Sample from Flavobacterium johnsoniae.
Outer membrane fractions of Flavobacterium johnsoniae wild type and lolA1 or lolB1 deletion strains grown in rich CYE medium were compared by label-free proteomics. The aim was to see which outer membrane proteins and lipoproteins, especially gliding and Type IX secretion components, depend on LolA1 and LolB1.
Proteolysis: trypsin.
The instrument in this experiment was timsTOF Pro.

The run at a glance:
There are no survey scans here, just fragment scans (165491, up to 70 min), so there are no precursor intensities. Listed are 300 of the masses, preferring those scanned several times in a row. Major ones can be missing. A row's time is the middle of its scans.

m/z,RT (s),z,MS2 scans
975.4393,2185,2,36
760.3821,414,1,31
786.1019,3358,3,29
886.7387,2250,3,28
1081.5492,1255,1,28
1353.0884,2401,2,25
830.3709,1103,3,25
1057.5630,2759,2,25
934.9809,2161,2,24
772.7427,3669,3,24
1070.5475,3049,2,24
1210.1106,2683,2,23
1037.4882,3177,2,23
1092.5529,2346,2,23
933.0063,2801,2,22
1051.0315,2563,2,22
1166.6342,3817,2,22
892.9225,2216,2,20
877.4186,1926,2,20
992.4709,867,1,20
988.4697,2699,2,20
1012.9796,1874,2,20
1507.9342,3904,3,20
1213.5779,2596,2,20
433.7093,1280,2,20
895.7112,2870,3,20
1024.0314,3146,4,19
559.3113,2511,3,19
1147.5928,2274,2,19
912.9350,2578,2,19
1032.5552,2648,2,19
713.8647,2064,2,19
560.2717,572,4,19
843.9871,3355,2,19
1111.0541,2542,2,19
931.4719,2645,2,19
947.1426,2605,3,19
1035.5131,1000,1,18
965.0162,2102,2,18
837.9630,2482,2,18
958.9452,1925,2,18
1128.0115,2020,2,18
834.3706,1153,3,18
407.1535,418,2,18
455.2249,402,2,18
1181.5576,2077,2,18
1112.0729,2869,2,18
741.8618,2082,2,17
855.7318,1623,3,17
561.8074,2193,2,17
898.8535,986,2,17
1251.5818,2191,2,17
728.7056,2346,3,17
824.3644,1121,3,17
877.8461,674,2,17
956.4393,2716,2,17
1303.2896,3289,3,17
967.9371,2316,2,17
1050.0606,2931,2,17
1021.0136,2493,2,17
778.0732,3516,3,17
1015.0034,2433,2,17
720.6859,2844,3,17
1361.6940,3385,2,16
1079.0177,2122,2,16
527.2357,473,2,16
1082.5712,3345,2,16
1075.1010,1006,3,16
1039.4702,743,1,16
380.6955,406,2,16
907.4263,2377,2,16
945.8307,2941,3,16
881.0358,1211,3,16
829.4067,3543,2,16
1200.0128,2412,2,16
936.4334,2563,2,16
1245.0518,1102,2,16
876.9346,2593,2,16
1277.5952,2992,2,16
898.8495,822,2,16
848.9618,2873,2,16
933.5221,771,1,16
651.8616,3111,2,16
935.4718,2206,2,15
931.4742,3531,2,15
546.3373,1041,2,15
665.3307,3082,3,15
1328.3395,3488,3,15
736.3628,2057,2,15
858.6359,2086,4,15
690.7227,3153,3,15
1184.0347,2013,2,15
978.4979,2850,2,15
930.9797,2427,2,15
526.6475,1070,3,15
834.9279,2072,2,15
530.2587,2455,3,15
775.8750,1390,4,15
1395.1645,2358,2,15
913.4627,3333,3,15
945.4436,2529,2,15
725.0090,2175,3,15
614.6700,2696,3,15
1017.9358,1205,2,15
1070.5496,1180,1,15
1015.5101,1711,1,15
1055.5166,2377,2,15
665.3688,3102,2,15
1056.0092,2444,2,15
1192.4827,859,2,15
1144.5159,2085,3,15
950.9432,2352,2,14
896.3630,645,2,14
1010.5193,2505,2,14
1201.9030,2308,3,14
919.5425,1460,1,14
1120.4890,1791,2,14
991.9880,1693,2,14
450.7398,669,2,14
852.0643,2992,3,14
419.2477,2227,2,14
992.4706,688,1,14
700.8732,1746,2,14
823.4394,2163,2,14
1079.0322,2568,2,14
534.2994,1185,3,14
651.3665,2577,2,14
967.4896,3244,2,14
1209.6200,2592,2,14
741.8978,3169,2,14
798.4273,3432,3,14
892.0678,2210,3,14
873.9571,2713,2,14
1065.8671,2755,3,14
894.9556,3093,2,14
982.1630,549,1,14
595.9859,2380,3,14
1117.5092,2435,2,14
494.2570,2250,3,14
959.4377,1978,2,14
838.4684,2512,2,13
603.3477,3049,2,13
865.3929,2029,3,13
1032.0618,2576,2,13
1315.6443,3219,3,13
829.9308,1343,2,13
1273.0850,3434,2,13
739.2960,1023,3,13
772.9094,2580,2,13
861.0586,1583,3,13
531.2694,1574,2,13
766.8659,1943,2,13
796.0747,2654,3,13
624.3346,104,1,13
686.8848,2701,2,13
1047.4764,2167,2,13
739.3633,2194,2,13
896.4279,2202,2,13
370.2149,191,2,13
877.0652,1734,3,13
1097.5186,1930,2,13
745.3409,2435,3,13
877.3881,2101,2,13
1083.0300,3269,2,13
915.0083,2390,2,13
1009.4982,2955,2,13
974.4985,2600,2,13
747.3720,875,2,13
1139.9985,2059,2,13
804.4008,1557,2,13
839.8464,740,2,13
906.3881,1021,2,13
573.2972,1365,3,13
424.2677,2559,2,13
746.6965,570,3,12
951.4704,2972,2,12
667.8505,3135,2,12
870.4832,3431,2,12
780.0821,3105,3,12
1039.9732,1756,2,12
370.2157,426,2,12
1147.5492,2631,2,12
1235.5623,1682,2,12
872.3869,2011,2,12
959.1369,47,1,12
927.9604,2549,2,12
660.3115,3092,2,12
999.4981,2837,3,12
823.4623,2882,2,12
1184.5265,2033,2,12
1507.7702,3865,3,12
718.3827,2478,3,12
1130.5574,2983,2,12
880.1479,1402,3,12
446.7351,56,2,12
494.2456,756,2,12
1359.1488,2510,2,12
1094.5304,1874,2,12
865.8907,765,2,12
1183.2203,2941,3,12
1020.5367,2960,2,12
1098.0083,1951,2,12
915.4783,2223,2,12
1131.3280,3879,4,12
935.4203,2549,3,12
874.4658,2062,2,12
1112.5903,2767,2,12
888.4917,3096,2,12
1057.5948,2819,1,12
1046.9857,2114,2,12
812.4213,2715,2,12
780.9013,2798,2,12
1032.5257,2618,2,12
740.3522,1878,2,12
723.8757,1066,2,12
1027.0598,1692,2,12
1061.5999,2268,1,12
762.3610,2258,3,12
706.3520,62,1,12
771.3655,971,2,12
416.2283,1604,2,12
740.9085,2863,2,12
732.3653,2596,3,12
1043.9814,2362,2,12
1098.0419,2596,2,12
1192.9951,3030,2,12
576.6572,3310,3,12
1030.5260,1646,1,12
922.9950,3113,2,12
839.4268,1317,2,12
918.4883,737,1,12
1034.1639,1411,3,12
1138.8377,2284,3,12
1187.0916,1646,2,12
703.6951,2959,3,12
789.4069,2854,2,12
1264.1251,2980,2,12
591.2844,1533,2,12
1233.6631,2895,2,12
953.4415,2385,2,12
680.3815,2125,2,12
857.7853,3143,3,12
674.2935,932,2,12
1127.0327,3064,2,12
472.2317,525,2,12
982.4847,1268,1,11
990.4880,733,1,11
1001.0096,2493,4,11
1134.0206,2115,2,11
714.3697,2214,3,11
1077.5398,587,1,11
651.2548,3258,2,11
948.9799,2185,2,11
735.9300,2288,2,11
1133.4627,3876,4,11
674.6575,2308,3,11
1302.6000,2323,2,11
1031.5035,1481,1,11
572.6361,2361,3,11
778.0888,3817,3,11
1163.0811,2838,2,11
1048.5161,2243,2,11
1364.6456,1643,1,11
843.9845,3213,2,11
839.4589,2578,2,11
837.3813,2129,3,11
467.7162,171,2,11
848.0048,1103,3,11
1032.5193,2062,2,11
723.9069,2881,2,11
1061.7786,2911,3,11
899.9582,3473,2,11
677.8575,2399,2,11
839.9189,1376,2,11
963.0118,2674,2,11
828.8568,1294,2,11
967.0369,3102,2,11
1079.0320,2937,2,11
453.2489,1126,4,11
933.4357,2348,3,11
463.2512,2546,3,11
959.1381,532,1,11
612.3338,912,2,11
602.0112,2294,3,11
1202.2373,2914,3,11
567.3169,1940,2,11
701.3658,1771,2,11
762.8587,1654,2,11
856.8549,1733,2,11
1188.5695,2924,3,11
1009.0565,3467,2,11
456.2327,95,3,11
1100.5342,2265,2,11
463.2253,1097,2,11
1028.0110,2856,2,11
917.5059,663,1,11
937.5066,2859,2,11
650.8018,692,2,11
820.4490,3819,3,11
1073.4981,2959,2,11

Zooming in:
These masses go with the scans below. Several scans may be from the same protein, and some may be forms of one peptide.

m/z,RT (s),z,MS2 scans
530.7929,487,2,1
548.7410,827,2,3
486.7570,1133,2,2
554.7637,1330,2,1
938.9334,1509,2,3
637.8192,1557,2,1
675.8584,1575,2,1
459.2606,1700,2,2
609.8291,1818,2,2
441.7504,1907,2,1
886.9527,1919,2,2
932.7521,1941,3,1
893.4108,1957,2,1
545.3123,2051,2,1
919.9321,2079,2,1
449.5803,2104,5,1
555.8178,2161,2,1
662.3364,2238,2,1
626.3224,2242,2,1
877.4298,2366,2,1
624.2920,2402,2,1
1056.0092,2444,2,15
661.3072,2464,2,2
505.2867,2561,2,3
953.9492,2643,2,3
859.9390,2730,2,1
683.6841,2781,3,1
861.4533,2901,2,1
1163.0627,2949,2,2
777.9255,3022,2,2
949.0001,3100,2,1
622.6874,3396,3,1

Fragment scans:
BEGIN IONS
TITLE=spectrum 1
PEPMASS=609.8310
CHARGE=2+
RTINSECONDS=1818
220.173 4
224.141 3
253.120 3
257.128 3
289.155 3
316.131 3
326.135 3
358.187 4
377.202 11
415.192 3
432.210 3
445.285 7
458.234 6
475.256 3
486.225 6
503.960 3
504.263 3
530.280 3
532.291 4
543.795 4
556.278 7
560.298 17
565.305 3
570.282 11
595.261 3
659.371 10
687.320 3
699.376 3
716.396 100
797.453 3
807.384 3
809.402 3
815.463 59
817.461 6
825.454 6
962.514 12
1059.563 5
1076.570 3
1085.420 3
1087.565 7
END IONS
Peak labels: 257.128 b3+, 445.285 y4+, 486.225 b5-NH3+, 530.280 y10-NH3++, 560.298 y5+, 565.305 y11-H2O++, 659.371 y6+, 699.376 y7-NH3+, 716.396 y7+, 797.453 y8-H2O+, 815.463 y8+, 962.514 y9+, 1059.563 y10-NH3+, 1076.570 y10+
Candidate sequences:
#1 AANFVGVDGQLK | 99%

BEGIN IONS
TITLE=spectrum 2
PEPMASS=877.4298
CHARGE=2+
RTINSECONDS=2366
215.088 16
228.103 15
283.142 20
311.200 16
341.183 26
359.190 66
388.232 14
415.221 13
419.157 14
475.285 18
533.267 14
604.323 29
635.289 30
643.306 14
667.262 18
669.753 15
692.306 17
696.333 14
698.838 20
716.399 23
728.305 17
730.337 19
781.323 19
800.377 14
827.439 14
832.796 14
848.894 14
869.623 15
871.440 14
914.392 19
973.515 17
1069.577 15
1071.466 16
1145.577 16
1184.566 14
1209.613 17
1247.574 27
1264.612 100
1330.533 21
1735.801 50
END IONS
Peak labels: 341.183 b4-H2O+, 359.190 b4+, 388.232 y3+, 716.399 y6+, 827.439 y7-H2O+, 973.515 y8+, 1247.574 y11-NH3+, 1264.612 y11+
Candidate sequences:
#1 SSALMGSFQEIQSVNR | 90%

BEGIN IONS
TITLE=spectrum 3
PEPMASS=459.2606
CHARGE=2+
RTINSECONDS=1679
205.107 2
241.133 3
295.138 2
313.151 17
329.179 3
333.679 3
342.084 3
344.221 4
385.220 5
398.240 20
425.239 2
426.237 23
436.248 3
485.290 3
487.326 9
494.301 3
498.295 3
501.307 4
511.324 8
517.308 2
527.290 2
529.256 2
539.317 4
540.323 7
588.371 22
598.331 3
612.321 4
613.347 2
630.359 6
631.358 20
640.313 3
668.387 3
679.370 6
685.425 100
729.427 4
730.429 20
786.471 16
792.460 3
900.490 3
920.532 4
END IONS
Peak labels: 295.138 PTN-H2O internal, 313.151 PTN internal, 329.179 TNI internal, 385.220 y7-NH3++, 426.237 PTNI internal, 487.326 y4+, 539.317 PTNIL internal, 588.371 y5+, 640.313 b6-H2O+, 668.387 y6-NH3+, 685.425 y6+, 786.471 y7+
Candidate sequences:
#1 MTPTNILK | 99%

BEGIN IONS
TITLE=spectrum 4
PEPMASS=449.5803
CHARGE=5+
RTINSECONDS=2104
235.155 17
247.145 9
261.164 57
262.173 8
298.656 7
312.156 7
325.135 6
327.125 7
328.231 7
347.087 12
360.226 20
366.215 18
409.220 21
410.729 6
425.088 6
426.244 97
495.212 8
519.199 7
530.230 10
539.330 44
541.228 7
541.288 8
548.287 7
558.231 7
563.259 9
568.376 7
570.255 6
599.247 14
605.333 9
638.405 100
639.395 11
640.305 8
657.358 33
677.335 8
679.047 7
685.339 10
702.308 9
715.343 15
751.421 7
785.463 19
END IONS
Peak labels: -
Candidate sequences: no confident match

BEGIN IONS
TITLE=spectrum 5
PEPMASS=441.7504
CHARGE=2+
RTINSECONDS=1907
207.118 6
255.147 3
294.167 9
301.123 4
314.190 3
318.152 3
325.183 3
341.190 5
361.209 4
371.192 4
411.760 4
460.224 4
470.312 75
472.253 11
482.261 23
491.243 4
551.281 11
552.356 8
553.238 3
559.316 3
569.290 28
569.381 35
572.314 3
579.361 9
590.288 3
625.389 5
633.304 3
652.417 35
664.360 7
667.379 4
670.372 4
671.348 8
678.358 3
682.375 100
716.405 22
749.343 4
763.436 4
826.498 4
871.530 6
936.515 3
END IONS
Peak labels: 482.261 y4+, 551.281 y5-H2O+, 569.290 y5+, 664.360 y6-H2O+, 682.375 y6+
Candidate sequences:
#1 SLLSTSFK | 90%

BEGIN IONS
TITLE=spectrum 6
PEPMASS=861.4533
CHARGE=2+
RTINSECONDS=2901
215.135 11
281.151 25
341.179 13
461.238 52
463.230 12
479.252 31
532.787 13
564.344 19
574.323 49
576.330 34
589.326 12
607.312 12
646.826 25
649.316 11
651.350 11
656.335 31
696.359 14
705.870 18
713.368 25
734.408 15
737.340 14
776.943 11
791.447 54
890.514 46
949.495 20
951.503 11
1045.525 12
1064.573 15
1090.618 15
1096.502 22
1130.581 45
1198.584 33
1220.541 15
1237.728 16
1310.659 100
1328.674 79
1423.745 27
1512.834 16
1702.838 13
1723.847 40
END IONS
Peak labels: 281.151 y2+, 461.238 b4-H2O+, 479.252 b4+, 574.323 b5-H2O+, 656.335 b12-NH3++, 737.340 y6-NH3+, 1130.581 y10+, 1310.659 b12-H2O+, 1328.674 b12+, 1423.745 b13-H2O+
Candidate sequences:
#1 YTITIPAHAMQTLVY | 90%

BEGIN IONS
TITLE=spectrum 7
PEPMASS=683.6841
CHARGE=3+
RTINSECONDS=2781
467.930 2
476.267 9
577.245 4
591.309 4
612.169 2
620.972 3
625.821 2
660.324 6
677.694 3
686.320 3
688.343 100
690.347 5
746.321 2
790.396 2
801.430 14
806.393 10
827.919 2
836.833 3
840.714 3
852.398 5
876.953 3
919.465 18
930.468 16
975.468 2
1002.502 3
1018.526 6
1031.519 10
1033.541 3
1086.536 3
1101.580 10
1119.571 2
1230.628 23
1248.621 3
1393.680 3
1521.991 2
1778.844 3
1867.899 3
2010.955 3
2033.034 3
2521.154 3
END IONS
Peak labels: 476.267 y4+, 577.245 PC(cam)TAF internal, 677.694 prec-H2O+++, 688.343 y6+, 801.430 y7+, 806.393 b7+, 919.465 b8+, 930.468 y8+, 1018.526 b9+, 1031.519 y9+, 1101.580 b10-H2O+, 1119.571 b10+, 1230.628 b11-H2O+, 1248.621 b11+
Candidate sequences:
#1 TKPC(cam)TAFIVTEIPDFGPR | 90%

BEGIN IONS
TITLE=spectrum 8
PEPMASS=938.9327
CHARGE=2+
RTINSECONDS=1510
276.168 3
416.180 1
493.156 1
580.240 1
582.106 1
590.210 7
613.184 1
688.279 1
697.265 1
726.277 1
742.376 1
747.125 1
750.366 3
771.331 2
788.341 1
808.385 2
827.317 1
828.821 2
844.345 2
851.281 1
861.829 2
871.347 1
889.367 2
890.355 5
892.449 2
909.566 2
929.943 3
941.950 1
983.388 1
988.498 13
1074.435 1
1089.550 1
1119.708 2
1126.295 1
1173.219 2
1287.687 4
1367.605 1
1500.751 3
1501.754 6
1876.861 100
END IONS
Peak labels: 276.168 y2+, 590.210 b5+, 750.366 y15++, 871.347 b8-H2O+, 889.367 b8+, 929.943 prec-H2O++, 988.498 y10+, 1089.550 y11+, 1876.861 prec+
Candidate sequences:
#1 FDDPDPTTPSSTGPVSTR | 90%

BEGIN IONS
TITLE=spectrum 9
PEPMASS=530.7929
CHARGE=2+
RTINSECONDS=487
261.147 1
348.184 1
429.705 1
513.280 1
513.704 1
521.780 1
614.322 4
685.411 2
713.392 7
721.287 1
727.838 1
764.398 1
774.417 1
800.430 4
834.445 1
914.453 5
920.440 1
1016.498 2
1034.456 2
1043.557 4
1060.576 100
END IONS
Peak labels: 348.184 y3+, 513.280 b4+, 521.780 prec-H2O++, 614.322 b5+, 713.392 b6+, 800.430 b7+, 914.453 b8+, 1060.576 prec+
Candidate sequences:
#1 RINETVSNK | 99%

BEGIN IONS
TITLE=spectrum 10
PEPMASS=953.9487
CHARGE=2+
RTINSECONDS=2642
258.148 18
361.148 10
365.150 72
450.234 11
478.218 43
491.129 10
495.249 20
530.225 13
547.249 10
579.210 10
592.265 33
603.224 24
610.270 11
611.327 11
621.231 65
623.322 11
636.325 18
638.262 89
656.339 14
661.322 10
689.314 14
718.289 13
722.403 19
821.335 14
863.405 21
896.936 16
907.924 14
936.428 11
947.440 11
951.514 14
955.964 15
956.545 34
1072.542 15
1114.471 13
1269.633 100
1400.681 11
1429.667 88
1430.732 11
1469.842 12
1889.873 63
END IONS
Peak labels: 258.148 y2-H2O+, 365.150 b3+, 610.270 a5+, 621.231 b5-NH3+, 638.262 b5+, 661.322 PTDYAL internal, 718.289 b6-NH3+, 722.403 y6+, 1114.471 b9+, 1269.633 y11+, 1429.667 y12+
Candidate sequences:
#1 SYNLC(cam)PTDYALGLYEK | 90%

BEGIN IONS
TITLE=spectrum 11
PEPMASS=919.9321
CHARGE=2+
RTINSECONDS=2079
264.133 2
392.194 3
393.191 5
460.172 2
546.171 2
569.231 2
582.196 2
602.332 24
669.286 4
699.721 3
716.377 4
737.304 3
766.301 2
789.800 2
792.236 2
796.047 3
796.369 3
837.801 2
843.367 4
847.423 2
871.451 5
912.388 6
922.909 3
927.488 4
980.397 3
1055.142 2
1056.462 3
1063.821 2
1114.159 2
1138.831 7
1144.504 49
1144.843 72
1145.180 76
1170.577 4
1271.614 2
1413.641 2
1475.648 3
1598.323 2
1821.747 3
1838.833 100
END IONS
Peak labels: 392.194 y3+, 602.332 y5+, 669.286 b6+, 716.377 y6+, 766.301 b7-NH3+, 912.388 b8+, 927.488 y9+, 1170.577 y11+, 1271.614 y12+
Candidate sequences:
#1 FTDGFTNEGPGNPIMNK | 90%

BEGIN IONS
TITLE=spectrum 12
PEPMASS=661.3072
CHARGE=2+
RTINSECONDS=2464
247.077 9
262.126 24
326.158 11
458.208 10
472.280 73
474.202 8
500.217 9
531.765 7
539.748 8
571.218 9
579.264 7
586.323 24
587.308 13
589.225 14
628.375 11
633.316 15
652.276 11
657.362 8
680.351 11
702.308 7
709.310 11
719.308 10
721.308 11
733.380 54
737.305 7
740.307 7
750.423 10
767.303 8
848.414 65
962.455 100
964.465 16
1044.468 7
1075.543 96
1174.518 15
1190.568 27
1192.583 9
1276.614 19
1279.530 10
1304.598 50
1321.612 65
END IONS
Peak labels: 247.077 b2+, 472.280 y4+, 474.202 b4+, 571.218 b5-H2O+, 586.323 y5+, 589.225 b5+, 733.380 y6+, 848.414 y7+, 962.455 y8+, 1075.543 y9+, 1190.568 y10+, 1321.612 prec+
Candidate sequences:
#1 MDLNDFNPIDK | 99%

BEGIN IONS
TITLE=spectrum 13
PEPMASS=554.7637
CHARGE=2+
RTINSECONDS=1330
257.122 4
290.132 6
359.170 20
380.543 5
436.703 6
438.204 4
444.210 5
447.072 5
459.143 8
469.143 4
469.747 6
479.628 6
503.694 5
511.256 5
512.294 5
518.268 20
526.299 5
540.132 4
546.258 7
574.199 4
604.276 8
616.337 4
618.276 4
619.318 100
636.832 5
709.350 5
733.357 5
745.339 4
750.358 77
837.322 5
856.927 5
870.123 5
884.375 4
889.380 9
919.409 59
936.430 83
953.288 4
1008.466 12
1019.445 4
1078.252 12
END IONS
Peak labels: 257.122 ANA internal, 359.170 b3+, 518.268 y5+, 546.258 prec-NH3++, 619.318 y6+, 750.358 y7+, 919.409 y8-NH3+, 936.430 y8+
Candidate sequences:
#1 TAWMTANASR | 90%

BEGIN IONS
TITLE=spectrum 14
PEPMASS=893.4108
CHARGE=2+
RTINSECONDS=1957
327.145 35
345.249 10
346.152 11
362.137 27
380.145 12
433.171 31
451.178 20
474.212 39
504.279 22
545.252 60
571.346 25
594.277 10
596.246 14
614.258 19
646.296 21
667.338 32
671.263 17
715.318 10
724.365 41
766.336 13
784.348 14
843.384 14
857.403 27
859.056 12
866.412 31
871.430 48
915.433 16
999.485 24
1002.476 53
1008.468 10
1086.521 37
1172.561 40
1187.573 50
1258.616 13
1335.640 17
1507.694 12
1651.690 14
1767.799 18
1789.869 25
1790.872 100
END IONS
Peak labels: 345.249 y3+, 362.137 b3-H2O+, 380.145 b3+, 433.171 b4-H2O+, 451.178 b4+, 571.346 y5+, 596.246 b5-H2O+, 671.263 b6+, 766.336 b7-H2O+, 784.348 b7+, 915.433 y8+, 1002.476 y9+, 1172.561 y11+, 1335.640 y12+
Candidate sequences:
#1 DYTAYGISNDDPEVVK | 99%

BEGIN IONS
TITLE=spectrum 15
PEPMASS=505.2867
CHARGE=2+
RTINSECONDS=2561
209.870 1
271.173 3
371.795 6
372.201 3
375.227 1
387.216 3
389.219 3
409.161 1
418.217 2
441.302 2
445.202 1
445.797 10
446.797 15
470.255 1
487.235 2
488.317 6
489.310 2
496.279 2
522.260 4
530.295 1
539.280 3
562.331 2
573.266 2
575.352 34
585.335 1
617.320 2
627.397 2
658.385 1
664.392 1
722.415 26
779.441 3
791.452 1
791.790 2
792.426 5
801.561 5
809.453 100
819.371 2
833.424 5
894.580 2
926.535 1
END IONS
Peak labels: 271.173 y2-NH3+, 488.317 y4+, 496.279 prec-H2O++, 522.260 b5+, 575.352 y5+, 722.415 y6+, 791.452 y7-H2O+, 792.426 y7-NH3+, 809.453 y7+
Candidate sequences:
#1 SLSFSSLIR | 99%

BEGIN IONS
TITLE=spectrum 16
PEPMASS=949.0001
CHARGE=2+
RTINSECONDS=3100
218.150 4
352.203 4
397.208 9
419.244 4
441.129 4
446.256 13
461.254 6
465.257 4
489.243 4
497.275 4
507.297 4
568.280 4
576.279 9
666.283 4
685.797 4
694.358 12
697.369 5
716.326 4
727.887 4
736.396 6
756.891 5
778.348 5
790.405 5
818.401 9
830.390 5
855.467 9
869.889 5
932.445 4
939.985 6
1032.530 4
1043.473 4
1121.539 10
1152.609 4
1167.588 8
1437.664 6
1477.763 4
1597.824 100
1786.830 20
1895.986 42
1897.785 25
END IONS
Peak labels: 218.150 y2+, 397.208 b4+, 694.358 y12++, 790.405 y14-H2O++, 939.985 prec-H2O++, 1597.824 y14+
Candidate sequences:
#1 EGIPIWGLTIQNEPMAK | 90%

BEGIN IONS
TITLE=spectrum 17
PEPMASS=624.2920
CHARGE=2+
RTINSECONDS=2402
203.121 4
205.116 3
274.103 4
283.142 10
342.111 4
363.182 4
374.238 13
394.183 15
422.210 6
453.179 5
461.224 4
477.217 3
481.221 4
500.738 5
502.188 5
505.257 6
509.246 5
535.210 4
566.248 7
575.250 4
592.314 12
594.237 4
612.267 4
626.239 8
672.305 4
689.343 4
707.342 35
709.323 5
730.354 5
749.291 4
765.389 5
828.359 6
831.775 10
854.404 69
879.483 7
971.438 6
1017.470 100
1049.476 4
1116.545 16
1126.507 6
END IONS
Peak labels: 203.121 a2+, 374.238 y3+, 394.183 b3+, 509.246 y8++, 592.314 y5+, 707.342 y6+, 854.404 y7+, 1017.470 y8+, 1116.545 y9+
Candidate sequences:
#1 MVYFDSMLNK | 99%

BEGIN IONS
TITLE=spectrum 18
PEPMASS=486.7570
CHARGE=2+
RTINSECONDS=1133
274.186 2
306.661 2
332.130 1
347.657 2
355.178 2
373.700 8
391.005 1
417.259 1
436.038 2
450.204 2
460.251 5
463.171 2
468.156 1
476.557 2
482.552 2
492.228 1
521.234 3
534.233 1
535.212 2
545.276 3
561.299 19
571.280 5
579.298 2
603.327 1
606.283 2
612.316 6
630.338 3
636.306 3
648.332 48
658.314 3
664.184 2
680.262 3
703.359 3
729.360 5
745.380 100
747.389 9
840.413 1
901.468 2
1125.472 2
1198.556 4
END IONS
Peak labels: 460.251 y4+, 561.299 y5+, 648.332 y6+, 745.380 y7+, 901.468 y9+
Candidate sequences:
#1 AGVPSTGLDR | 99%

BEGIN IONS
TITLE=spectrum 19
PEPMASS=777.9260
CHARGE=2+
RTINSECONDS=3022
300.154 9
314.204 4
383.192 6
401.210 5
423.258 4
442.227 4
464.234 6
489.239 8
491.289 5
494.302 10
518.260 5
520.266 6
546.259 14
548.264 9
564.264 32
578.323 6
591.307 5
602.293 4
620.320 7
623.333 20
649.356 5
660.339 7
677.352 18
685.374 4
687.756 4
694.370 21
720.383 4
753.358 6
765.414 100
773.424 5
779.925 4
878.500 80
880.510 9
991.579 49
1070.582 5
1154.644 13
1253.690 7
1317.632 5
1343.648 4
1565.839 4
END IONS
Peak labels: 300.154 b3+, 383.192 b4-H2O+, 401.210 b4+, 423.258 y3+, 491.289 TYLI internal, 494.302 y4+, 546.259 b5-H2O+, 564.264 b5+, 623.333 y5+, 649.356 a6+, 677.352 b6+, 694.370 y6+, 765.414 y7+, 878.500 y8+, 991.579 y9+, 1154.644 y10+
Candidate sequences:
#1 LGETYLIAAEAYLK | 99%

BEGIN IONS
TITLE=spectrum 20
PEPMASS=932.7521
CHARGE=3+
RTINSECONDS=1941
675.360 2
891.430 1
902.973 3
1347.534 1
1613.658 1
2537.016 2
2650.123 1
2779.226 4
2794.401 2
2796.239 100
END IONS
Peak labels: 675.360 y6+, 891.430 y8+, 1347.534 b12-H2O+, 2537.016 b22+, 2650.123 b23+, 2796.239 prec+
Candidate sequences:
#1 TNIHSC(cam)DFSSESYTYISEGDKDLK | 60%

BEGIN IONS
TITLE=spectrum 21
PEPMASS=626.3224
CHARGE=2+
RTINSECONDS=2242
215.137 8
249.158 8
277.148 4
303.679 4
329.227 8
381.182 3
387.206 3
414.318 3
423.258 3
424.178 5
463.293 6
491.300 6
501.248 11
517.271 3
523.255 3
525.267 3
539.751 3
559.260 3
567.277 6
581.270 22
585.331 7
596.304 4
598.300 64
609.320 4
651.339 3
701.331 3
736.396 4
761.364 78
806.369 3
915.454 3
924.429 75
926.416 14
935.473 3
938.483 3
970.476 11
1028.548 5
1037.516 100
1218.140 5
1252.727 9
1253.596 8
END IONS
Peak labels: 215.137 b2+, 381.182 y5++, 501.248 y3+, 581.270 y4-NH3+, 598.300 y4+, 761.364 y5+, 924.429 y6+, 1037.516 y7+
Candidate sequences:
#1 TILYYPYYR | 99%

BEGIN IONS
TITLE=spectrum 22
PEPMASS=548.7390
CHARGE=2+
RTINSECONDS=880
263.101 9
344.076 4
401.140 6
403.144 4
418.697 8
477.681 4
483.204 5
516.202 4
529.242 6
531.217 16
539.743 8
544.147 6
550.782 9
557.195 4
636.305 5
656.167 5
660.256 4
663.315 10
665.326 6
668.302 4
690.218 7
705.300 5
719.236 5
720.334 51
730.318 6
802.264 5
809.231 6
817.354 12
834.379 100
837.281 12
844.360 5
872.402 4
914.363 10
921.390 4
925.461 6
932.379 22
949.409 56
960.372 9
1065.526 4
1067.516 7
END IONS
Peak labels: 263.101 b2+, 401.140 DNGN internal, 539.743 prec-H2O++, 663.315 y5+, 690.218 b6-H2O+, 720.334 y6+, 817.354 y7-NH3+, 834.379 y7+, 837.281 b7+, 932.379 y8-NH3+, 949.409 y8+
Candidate sequences:
#1 FDNGNC(cam)EIK | 99%

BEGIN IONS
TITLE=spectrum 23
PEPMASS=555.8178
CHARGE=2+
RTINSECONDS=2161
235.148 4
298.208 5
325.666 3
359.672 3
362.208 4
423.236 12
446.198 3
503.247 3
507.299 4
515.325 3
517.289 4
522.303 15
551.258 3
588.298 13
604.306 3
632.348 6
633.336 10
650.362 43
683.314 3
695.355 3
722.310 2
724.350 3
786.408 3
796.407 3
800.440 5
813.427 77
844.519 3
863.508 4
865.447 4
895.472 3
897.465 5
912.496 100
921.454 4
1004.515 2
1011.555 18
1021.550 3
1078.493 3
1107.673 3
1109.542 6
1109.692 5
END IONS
Peak labels: 298.208 b3+, 362.208 VVY internal, 423.236 y3+, 522.303 y4+, 632.348 y5-H2O+, 633.336 y5-NH3+, 650.362 y5+, 796.407 y6-NH3+, 813.427 y6+, 895.472 y7-NH3+, 912.496 y7+, 1011.555 y8+
Candidate sequences:
#1 VVVYQVFTR | 99%

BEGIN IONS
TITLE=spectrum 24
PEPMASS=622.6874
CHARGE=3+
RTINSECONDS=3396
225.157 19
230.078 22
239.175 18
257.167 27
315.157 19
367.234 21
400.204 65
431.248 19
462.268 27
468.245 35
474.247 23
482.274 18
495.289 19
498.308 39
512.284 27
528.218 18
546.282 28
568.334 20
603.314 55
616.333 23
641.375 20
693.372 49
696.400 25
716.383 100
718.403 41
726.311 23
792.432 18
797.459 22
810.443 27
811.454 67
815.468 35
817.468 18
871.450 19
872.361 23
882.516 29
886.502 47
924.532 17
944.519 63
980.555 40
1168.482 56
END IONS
Peak labels: -
Candidate sequences: none found

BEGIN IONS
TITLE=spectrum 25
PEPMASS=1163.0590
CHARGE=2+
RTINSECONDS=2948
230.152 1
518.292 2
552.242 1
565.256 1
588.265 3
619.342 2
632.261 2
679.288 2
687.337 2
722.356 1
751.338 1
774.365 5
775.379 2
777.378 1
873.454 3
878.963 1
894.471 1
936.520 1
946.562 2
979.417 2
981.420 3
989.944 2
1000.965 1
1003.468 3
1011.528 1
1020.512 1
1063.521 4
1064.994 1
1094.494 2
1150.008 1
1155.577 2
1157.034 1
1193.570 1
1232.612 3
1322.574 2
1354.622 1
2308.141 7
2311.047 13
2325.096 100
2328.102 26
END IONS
Peak labels: 230.152 y2-H2O+, 518.292 y5+, 619.342 y6+, 751.338 b6+, 981.420 b8+, 1094.494 b9+, 1193.570 b10+
Candidate sequences:
#1 WNATFMTEIVEGPETTNGVTK | 90%

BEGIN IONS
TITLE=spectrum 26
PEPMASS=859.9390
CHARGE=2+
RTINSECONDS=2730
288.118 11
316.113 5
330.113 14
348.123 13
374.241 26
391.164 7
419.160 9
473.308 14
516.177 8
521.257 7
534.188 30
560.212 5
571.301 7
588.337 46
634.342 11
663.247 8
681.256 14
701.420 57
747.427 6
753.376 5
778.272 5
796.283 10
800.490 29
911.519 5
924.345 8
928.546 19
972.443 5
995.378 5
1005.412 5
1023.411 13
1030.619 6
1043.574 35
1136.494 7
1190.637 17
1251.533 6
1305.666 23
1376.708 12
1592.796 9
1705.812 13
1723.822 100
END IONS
Peak labels: 521.257 y5+, 560.212 b5+, 634.342 y6+, 747.427 y7+, 972.443 b9+, 1030.619 y10+
Candidate sequences:
#1 LDEDSEGLLLLTTDGK | 90%
Likely co-fragmented peptide: DATGNLDETVIEQIAK/2 at m/z 858.94, with 288.118 b3+, 588.337 y5+, 701.420 y6+, 800.490 y7+

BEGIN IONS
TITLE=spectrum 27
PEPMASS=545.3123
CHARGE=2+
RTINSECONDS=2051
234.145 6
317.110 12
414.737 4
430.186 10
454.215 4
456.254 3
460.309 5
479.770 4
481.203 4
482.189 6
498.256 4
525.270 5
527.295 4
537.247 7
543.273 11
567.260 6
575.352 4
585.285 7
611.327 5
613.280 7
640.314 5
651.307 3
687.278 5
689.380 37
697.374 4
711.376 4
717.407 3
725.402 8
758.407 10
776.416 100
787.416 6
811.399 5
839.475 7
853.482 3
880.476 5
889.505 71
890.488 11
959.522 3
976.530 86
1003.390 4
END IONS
Peak labels: 234.145 y2+, 317.110 SND internal, 460.309 y4+, 479.770 y9-H2O++, 498.256 b5-NH3+, 613.280 b6-NH3+, 689.380 y6+, 758.407 y7-H2O+, 776.416 y7+, 889.505 y8+, 976.530 y9+
Candidate sequences:
#1 LSISNDLISK | 50%
#2 LSLSNDLISK | 50%
Mass alone cannot separate the I and L versions.

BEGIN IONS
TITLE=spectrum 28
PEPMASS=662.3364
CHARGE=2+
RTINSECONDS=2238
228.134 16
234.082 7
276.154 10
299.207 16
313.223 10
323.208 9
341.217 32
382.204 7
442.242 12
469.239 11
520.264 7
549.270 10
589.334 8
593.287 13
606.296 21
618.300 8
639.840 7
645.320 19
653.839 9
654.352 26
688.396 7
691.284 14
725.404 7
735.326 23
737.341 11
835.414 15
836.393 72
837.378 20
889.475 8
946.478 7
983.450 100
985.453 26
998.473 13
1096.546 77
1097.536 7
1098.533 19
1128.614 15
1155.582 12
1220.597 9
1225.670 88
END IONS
Peak labels: 228.134 b2+, 276.154 y2+, 313.223 a3+, 323.208 b3-H2O+, 341.217 b3+, 549.270 y4+, 589.334 b5+, 606.296 y5+, 735.326 y6+, 836.393 y7+, 983.450 y8+, 1096.546 y9+
Candidate sequences:
#1 NLLFTEGC(cam)IEK | 99%

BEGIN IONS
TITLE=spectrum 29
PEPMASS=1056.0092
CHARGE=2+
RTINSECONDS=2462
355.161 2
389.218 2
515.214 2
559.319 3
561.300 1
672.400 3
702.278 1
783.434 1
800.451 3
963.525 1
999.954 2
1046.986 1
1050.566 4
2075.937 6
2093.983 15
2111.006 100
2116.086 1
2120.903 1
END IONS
Peak labels: 389.218 y3+, 559.319 y5+, 672.400 y6+, 783.434 y7-NH3+, 800.451 y7+, 963.525 y8+, 1046.986 prec-NH3++, 1050.566 y9+
Candidate sequences:
#1 LGDNNGFGGEVSYQLGLNQK isolated at M+1 | 90%

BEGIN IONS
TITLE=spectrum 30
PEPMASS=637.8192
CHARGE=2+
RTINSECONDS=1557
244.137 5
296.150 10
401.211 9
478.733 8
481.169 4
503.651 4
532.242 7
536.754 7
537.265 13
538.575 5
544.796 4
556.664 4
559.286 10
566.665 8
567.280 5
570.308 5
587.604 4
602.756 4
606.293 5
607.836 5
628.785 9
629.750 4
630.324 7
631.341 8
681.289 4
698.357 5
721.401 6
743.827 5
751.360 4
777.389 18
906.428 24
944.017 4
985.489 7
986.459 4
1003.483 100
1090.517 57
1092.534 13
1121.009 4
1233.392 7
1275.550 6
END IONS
Peak labels: 401.211 y3+, 536.754 y10-H2O++, 559.286 y5+, 630.324 y6+, 698.357 b7-H2O+, 777.389 y7+, 906.428 y8+, 985.489 y9-H2O+, 986.459 y9-NH3+, 1003.483 y9+, 1090.517 y10+
Candidate sequences:
#1 LASPEFAGTPER | 99%

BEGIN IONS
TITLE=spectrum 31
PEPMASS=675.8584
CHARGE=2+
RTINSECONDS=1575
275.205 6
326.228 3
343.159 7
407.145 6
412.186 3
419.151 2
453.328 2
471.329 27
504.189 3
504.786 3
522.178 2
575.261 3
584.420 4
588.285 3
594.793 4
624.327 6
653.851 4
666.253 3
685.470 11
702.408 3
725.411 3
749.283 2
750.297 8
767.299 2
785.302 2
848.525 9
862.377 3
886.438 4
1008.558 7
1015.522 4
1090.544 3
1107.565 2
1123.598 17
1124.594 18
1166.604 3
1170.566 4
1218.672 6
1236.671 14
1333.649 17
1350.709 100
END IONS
Peak labels: 275.205 y2+, 343.159 b3+, 471.329 y4+, 504.786 y8++, 584.420 y5+, 666.253 b5+, 685.470 y6+, 749.283 b6-H2O+, 767.299 b6+, 848.525 y7+, 862.377 b7-H2O+, 1008.558 y8+, 1123.598 y9+, 1124.594 y9+ isotope, 1218.672 y10-H2O+, 1236.671 y10+, 1350.709 prec+
Candidate sequences:
#1 NLDC(cam)YTIPVKK | 99%

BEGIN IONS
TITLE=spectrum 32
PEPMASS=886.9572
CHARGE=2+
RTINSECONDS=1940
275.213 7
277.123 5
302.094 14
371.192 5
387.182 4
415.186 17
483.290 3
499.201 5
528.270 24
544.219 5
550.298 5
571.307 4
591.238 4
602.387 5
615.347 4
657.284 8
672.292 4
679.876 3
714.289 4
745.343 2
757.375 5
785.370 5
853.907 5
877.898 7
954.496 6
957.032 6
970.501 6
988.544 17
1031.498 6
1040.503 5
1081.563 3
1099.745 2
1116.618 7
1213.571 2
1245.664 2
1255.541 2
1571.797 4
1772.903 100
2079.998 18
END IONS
Peak labels: 275.213 y2+, 302.094 b3+, 415.186 b4+, 483.290 y4-H2O+, 528.270 b5+, 550.298 y9-NH3++, 615.347 y5+, 679.876 y11++, 757.375 a7+, 785.370 b7+, 988.544 y8+, 1116.618 y9+, 1245.664 y10+
Candidate sequences:
#1 ADDILEQPYINPEKK | 50%
#2 ADDILEQPYLNPEKK | 50%
Mass alone cannot separate the I and L versions.

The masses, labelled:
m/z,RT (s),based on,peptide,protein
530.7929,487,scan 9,RINETVSNK,Candidate beta-glycosidase Glycoside hydrolase family 30 (A5FJM1)
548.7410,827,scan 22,FDNGNC(cam)EIK,Uncharacterized protein (A5FLM0)
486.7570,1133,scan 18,AGVPSTGLDR,Starch-binding associating with outer membrane (A0A1M5QF66)
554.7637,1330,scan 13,TAWMTANASR,Starch-binding associating with outer membrane (A0A1M5QF66)
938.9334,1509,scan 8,FDDPDPTTPSSTGPVSTR,Starch-binding associating with outer membrane (A0A1M5QF66)
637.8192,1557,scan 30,LASPEFAGTPER,Glycosidase (A0A1M5PF01)
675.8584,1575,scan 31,NLDC(cam)YTIPVKK,Starch-binding associating with outer membrane (A0A1M5QF66)
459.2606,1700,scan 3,MTPTNILK,Threonine/homoserine/homoserine lactone efflux protein (A0A1M5HMX6)
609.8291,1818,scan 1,AANFVGVDGQLK,Starch-binding associating with outer membrane (A0A1M5QF66)
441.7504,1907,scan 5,SLLSTSFK,Candidate beta-glycosidase Glycoside hydrolase family 30 (A5FJM1)
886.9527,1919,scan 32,ADDILEQPYINPEKK (I or L uncertain),gldD
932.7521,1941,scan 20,TNIHSC(cam)DFSSESYTYISEGDKDLK (uncertain),"Candidate beta-glycosidase Glycoside hydrolase family 30 (A5FJM1), if the peptide is right"
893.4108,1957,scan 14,DYTAYGISNDDPEVVK,Glycosidase (A0A1M5PF01)
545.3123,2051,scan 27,LSISNDLISK (I or L uncertain),Candidate beta-glycosidase Glycoside hydrolase family 30 (A5FJM1)
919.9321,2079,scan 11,FTDGFTNEGPGNPIMNK,Uncharacterized protein (A5FLM0)
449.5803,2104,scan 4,no label,-
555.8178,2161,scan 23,VVVYQVFTR,Glycosidase (A0A1M5PF01)
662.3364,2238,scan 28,NLLFTEGC(cam)IEK,Candidate beta-glycosidase Glycoside hydrolase family 30 (A5FJM1)
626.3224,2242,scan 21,TILYYPYYR,Starch-binding associating with outer membrane (A0A1M5QF66)
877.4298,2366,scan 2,SSALMGSFQEIQSVNR,Glycosidase (A0A1M5PF01)
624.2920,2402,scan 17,MVYFDSMLNK,Uncharacterized protein (A5FLM0)
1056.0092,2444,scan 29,LGDNNGFGGEVSYQLGLNQK isolated at M+1,Outer membrane protein beta-barrel domain-containing protein (A0A1M5ICY0)
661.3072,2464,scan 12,MDLNDFNPIDK,Uncharacterized protein (A5FLM0)
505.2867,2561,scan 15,SLSFSSLIR,Uncharacterized protein (A5FLM0)
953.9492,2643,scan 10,SYNLC(cam)PTDYALGLYEK,Starch-binding associating with outer membrane (A0A1M5QF66)
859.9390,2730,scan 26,LDEDSEGLLLLTTDGK,Pseudouridine synthase (A5FNU7)
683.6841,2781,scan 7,TKPC(cam)TAFIVTEIPDFGPR,Pseudouridine synthase (A5FNU7)
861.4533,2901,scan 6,YTITIPAHAMQTLVY,Candidate beta-glycosidase Glycoside hydrolase family 30 (A5FJM1)
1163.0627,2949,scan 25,WNATFMTEIVEGPETTNGVTK,Starch-binding associating with outer membrane (A0A1M5QF66)
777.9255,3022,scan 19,LGETYLIAAEAYLK,Starch-binding associating with outer membrane (A0A1M5QF66)
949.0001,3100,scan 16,EGIPIWGLTIQNEPMAK,Candidate beta-glycosidase Glycoside hydrolase family 30 (A5FJM1)
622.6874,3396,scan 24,no label,-

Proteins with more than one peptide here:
- Scans 1, 8, 10, 13, 18, 19, 21, 25 and 31: 9 peptides of Starch-binding associating with outer membrane (SAMN05444388_1079, A0A1M5QF66). These scans cover residues 294-309, 314-343, 367-376, 398-426, 433-456 and 516-527 of its 551 residues.
- Scans 2, 14, 23 and 30: 4 peptides of Glycosidase (SAMN05444388_105341, A0A1M5PF01). These scans cover residues 40-48, 103-118, 418-429 and 515-530 of its 623 residues.
- Scans 5, 6, 9, 16, 27 and 28: 6 peptides of Candidate beta-glycosidase Glycoside hydrolase family 30 (Fjoh_1563, A5FJM1). These scans cover residues 52-61, 222-238, 333-343, 428-444 and 473-487 of its 487 residues. Scan 20 may belong here too.
- Scans 7 and 26: 2 peptides of Pseudouridine synthase (Fjoh_0077, A5FNU7). These scans cover residues 44-59 and 104-121 of its 190 residues.
- Scans 11, 12, 15, 17 and 22: 5 peptides of Uncharacterized protein (Fjoh_0865, A5FLM0). These scans cover residues 162-170, 186-194, 201-211, 387-396 and 453-469 of its 484 residues.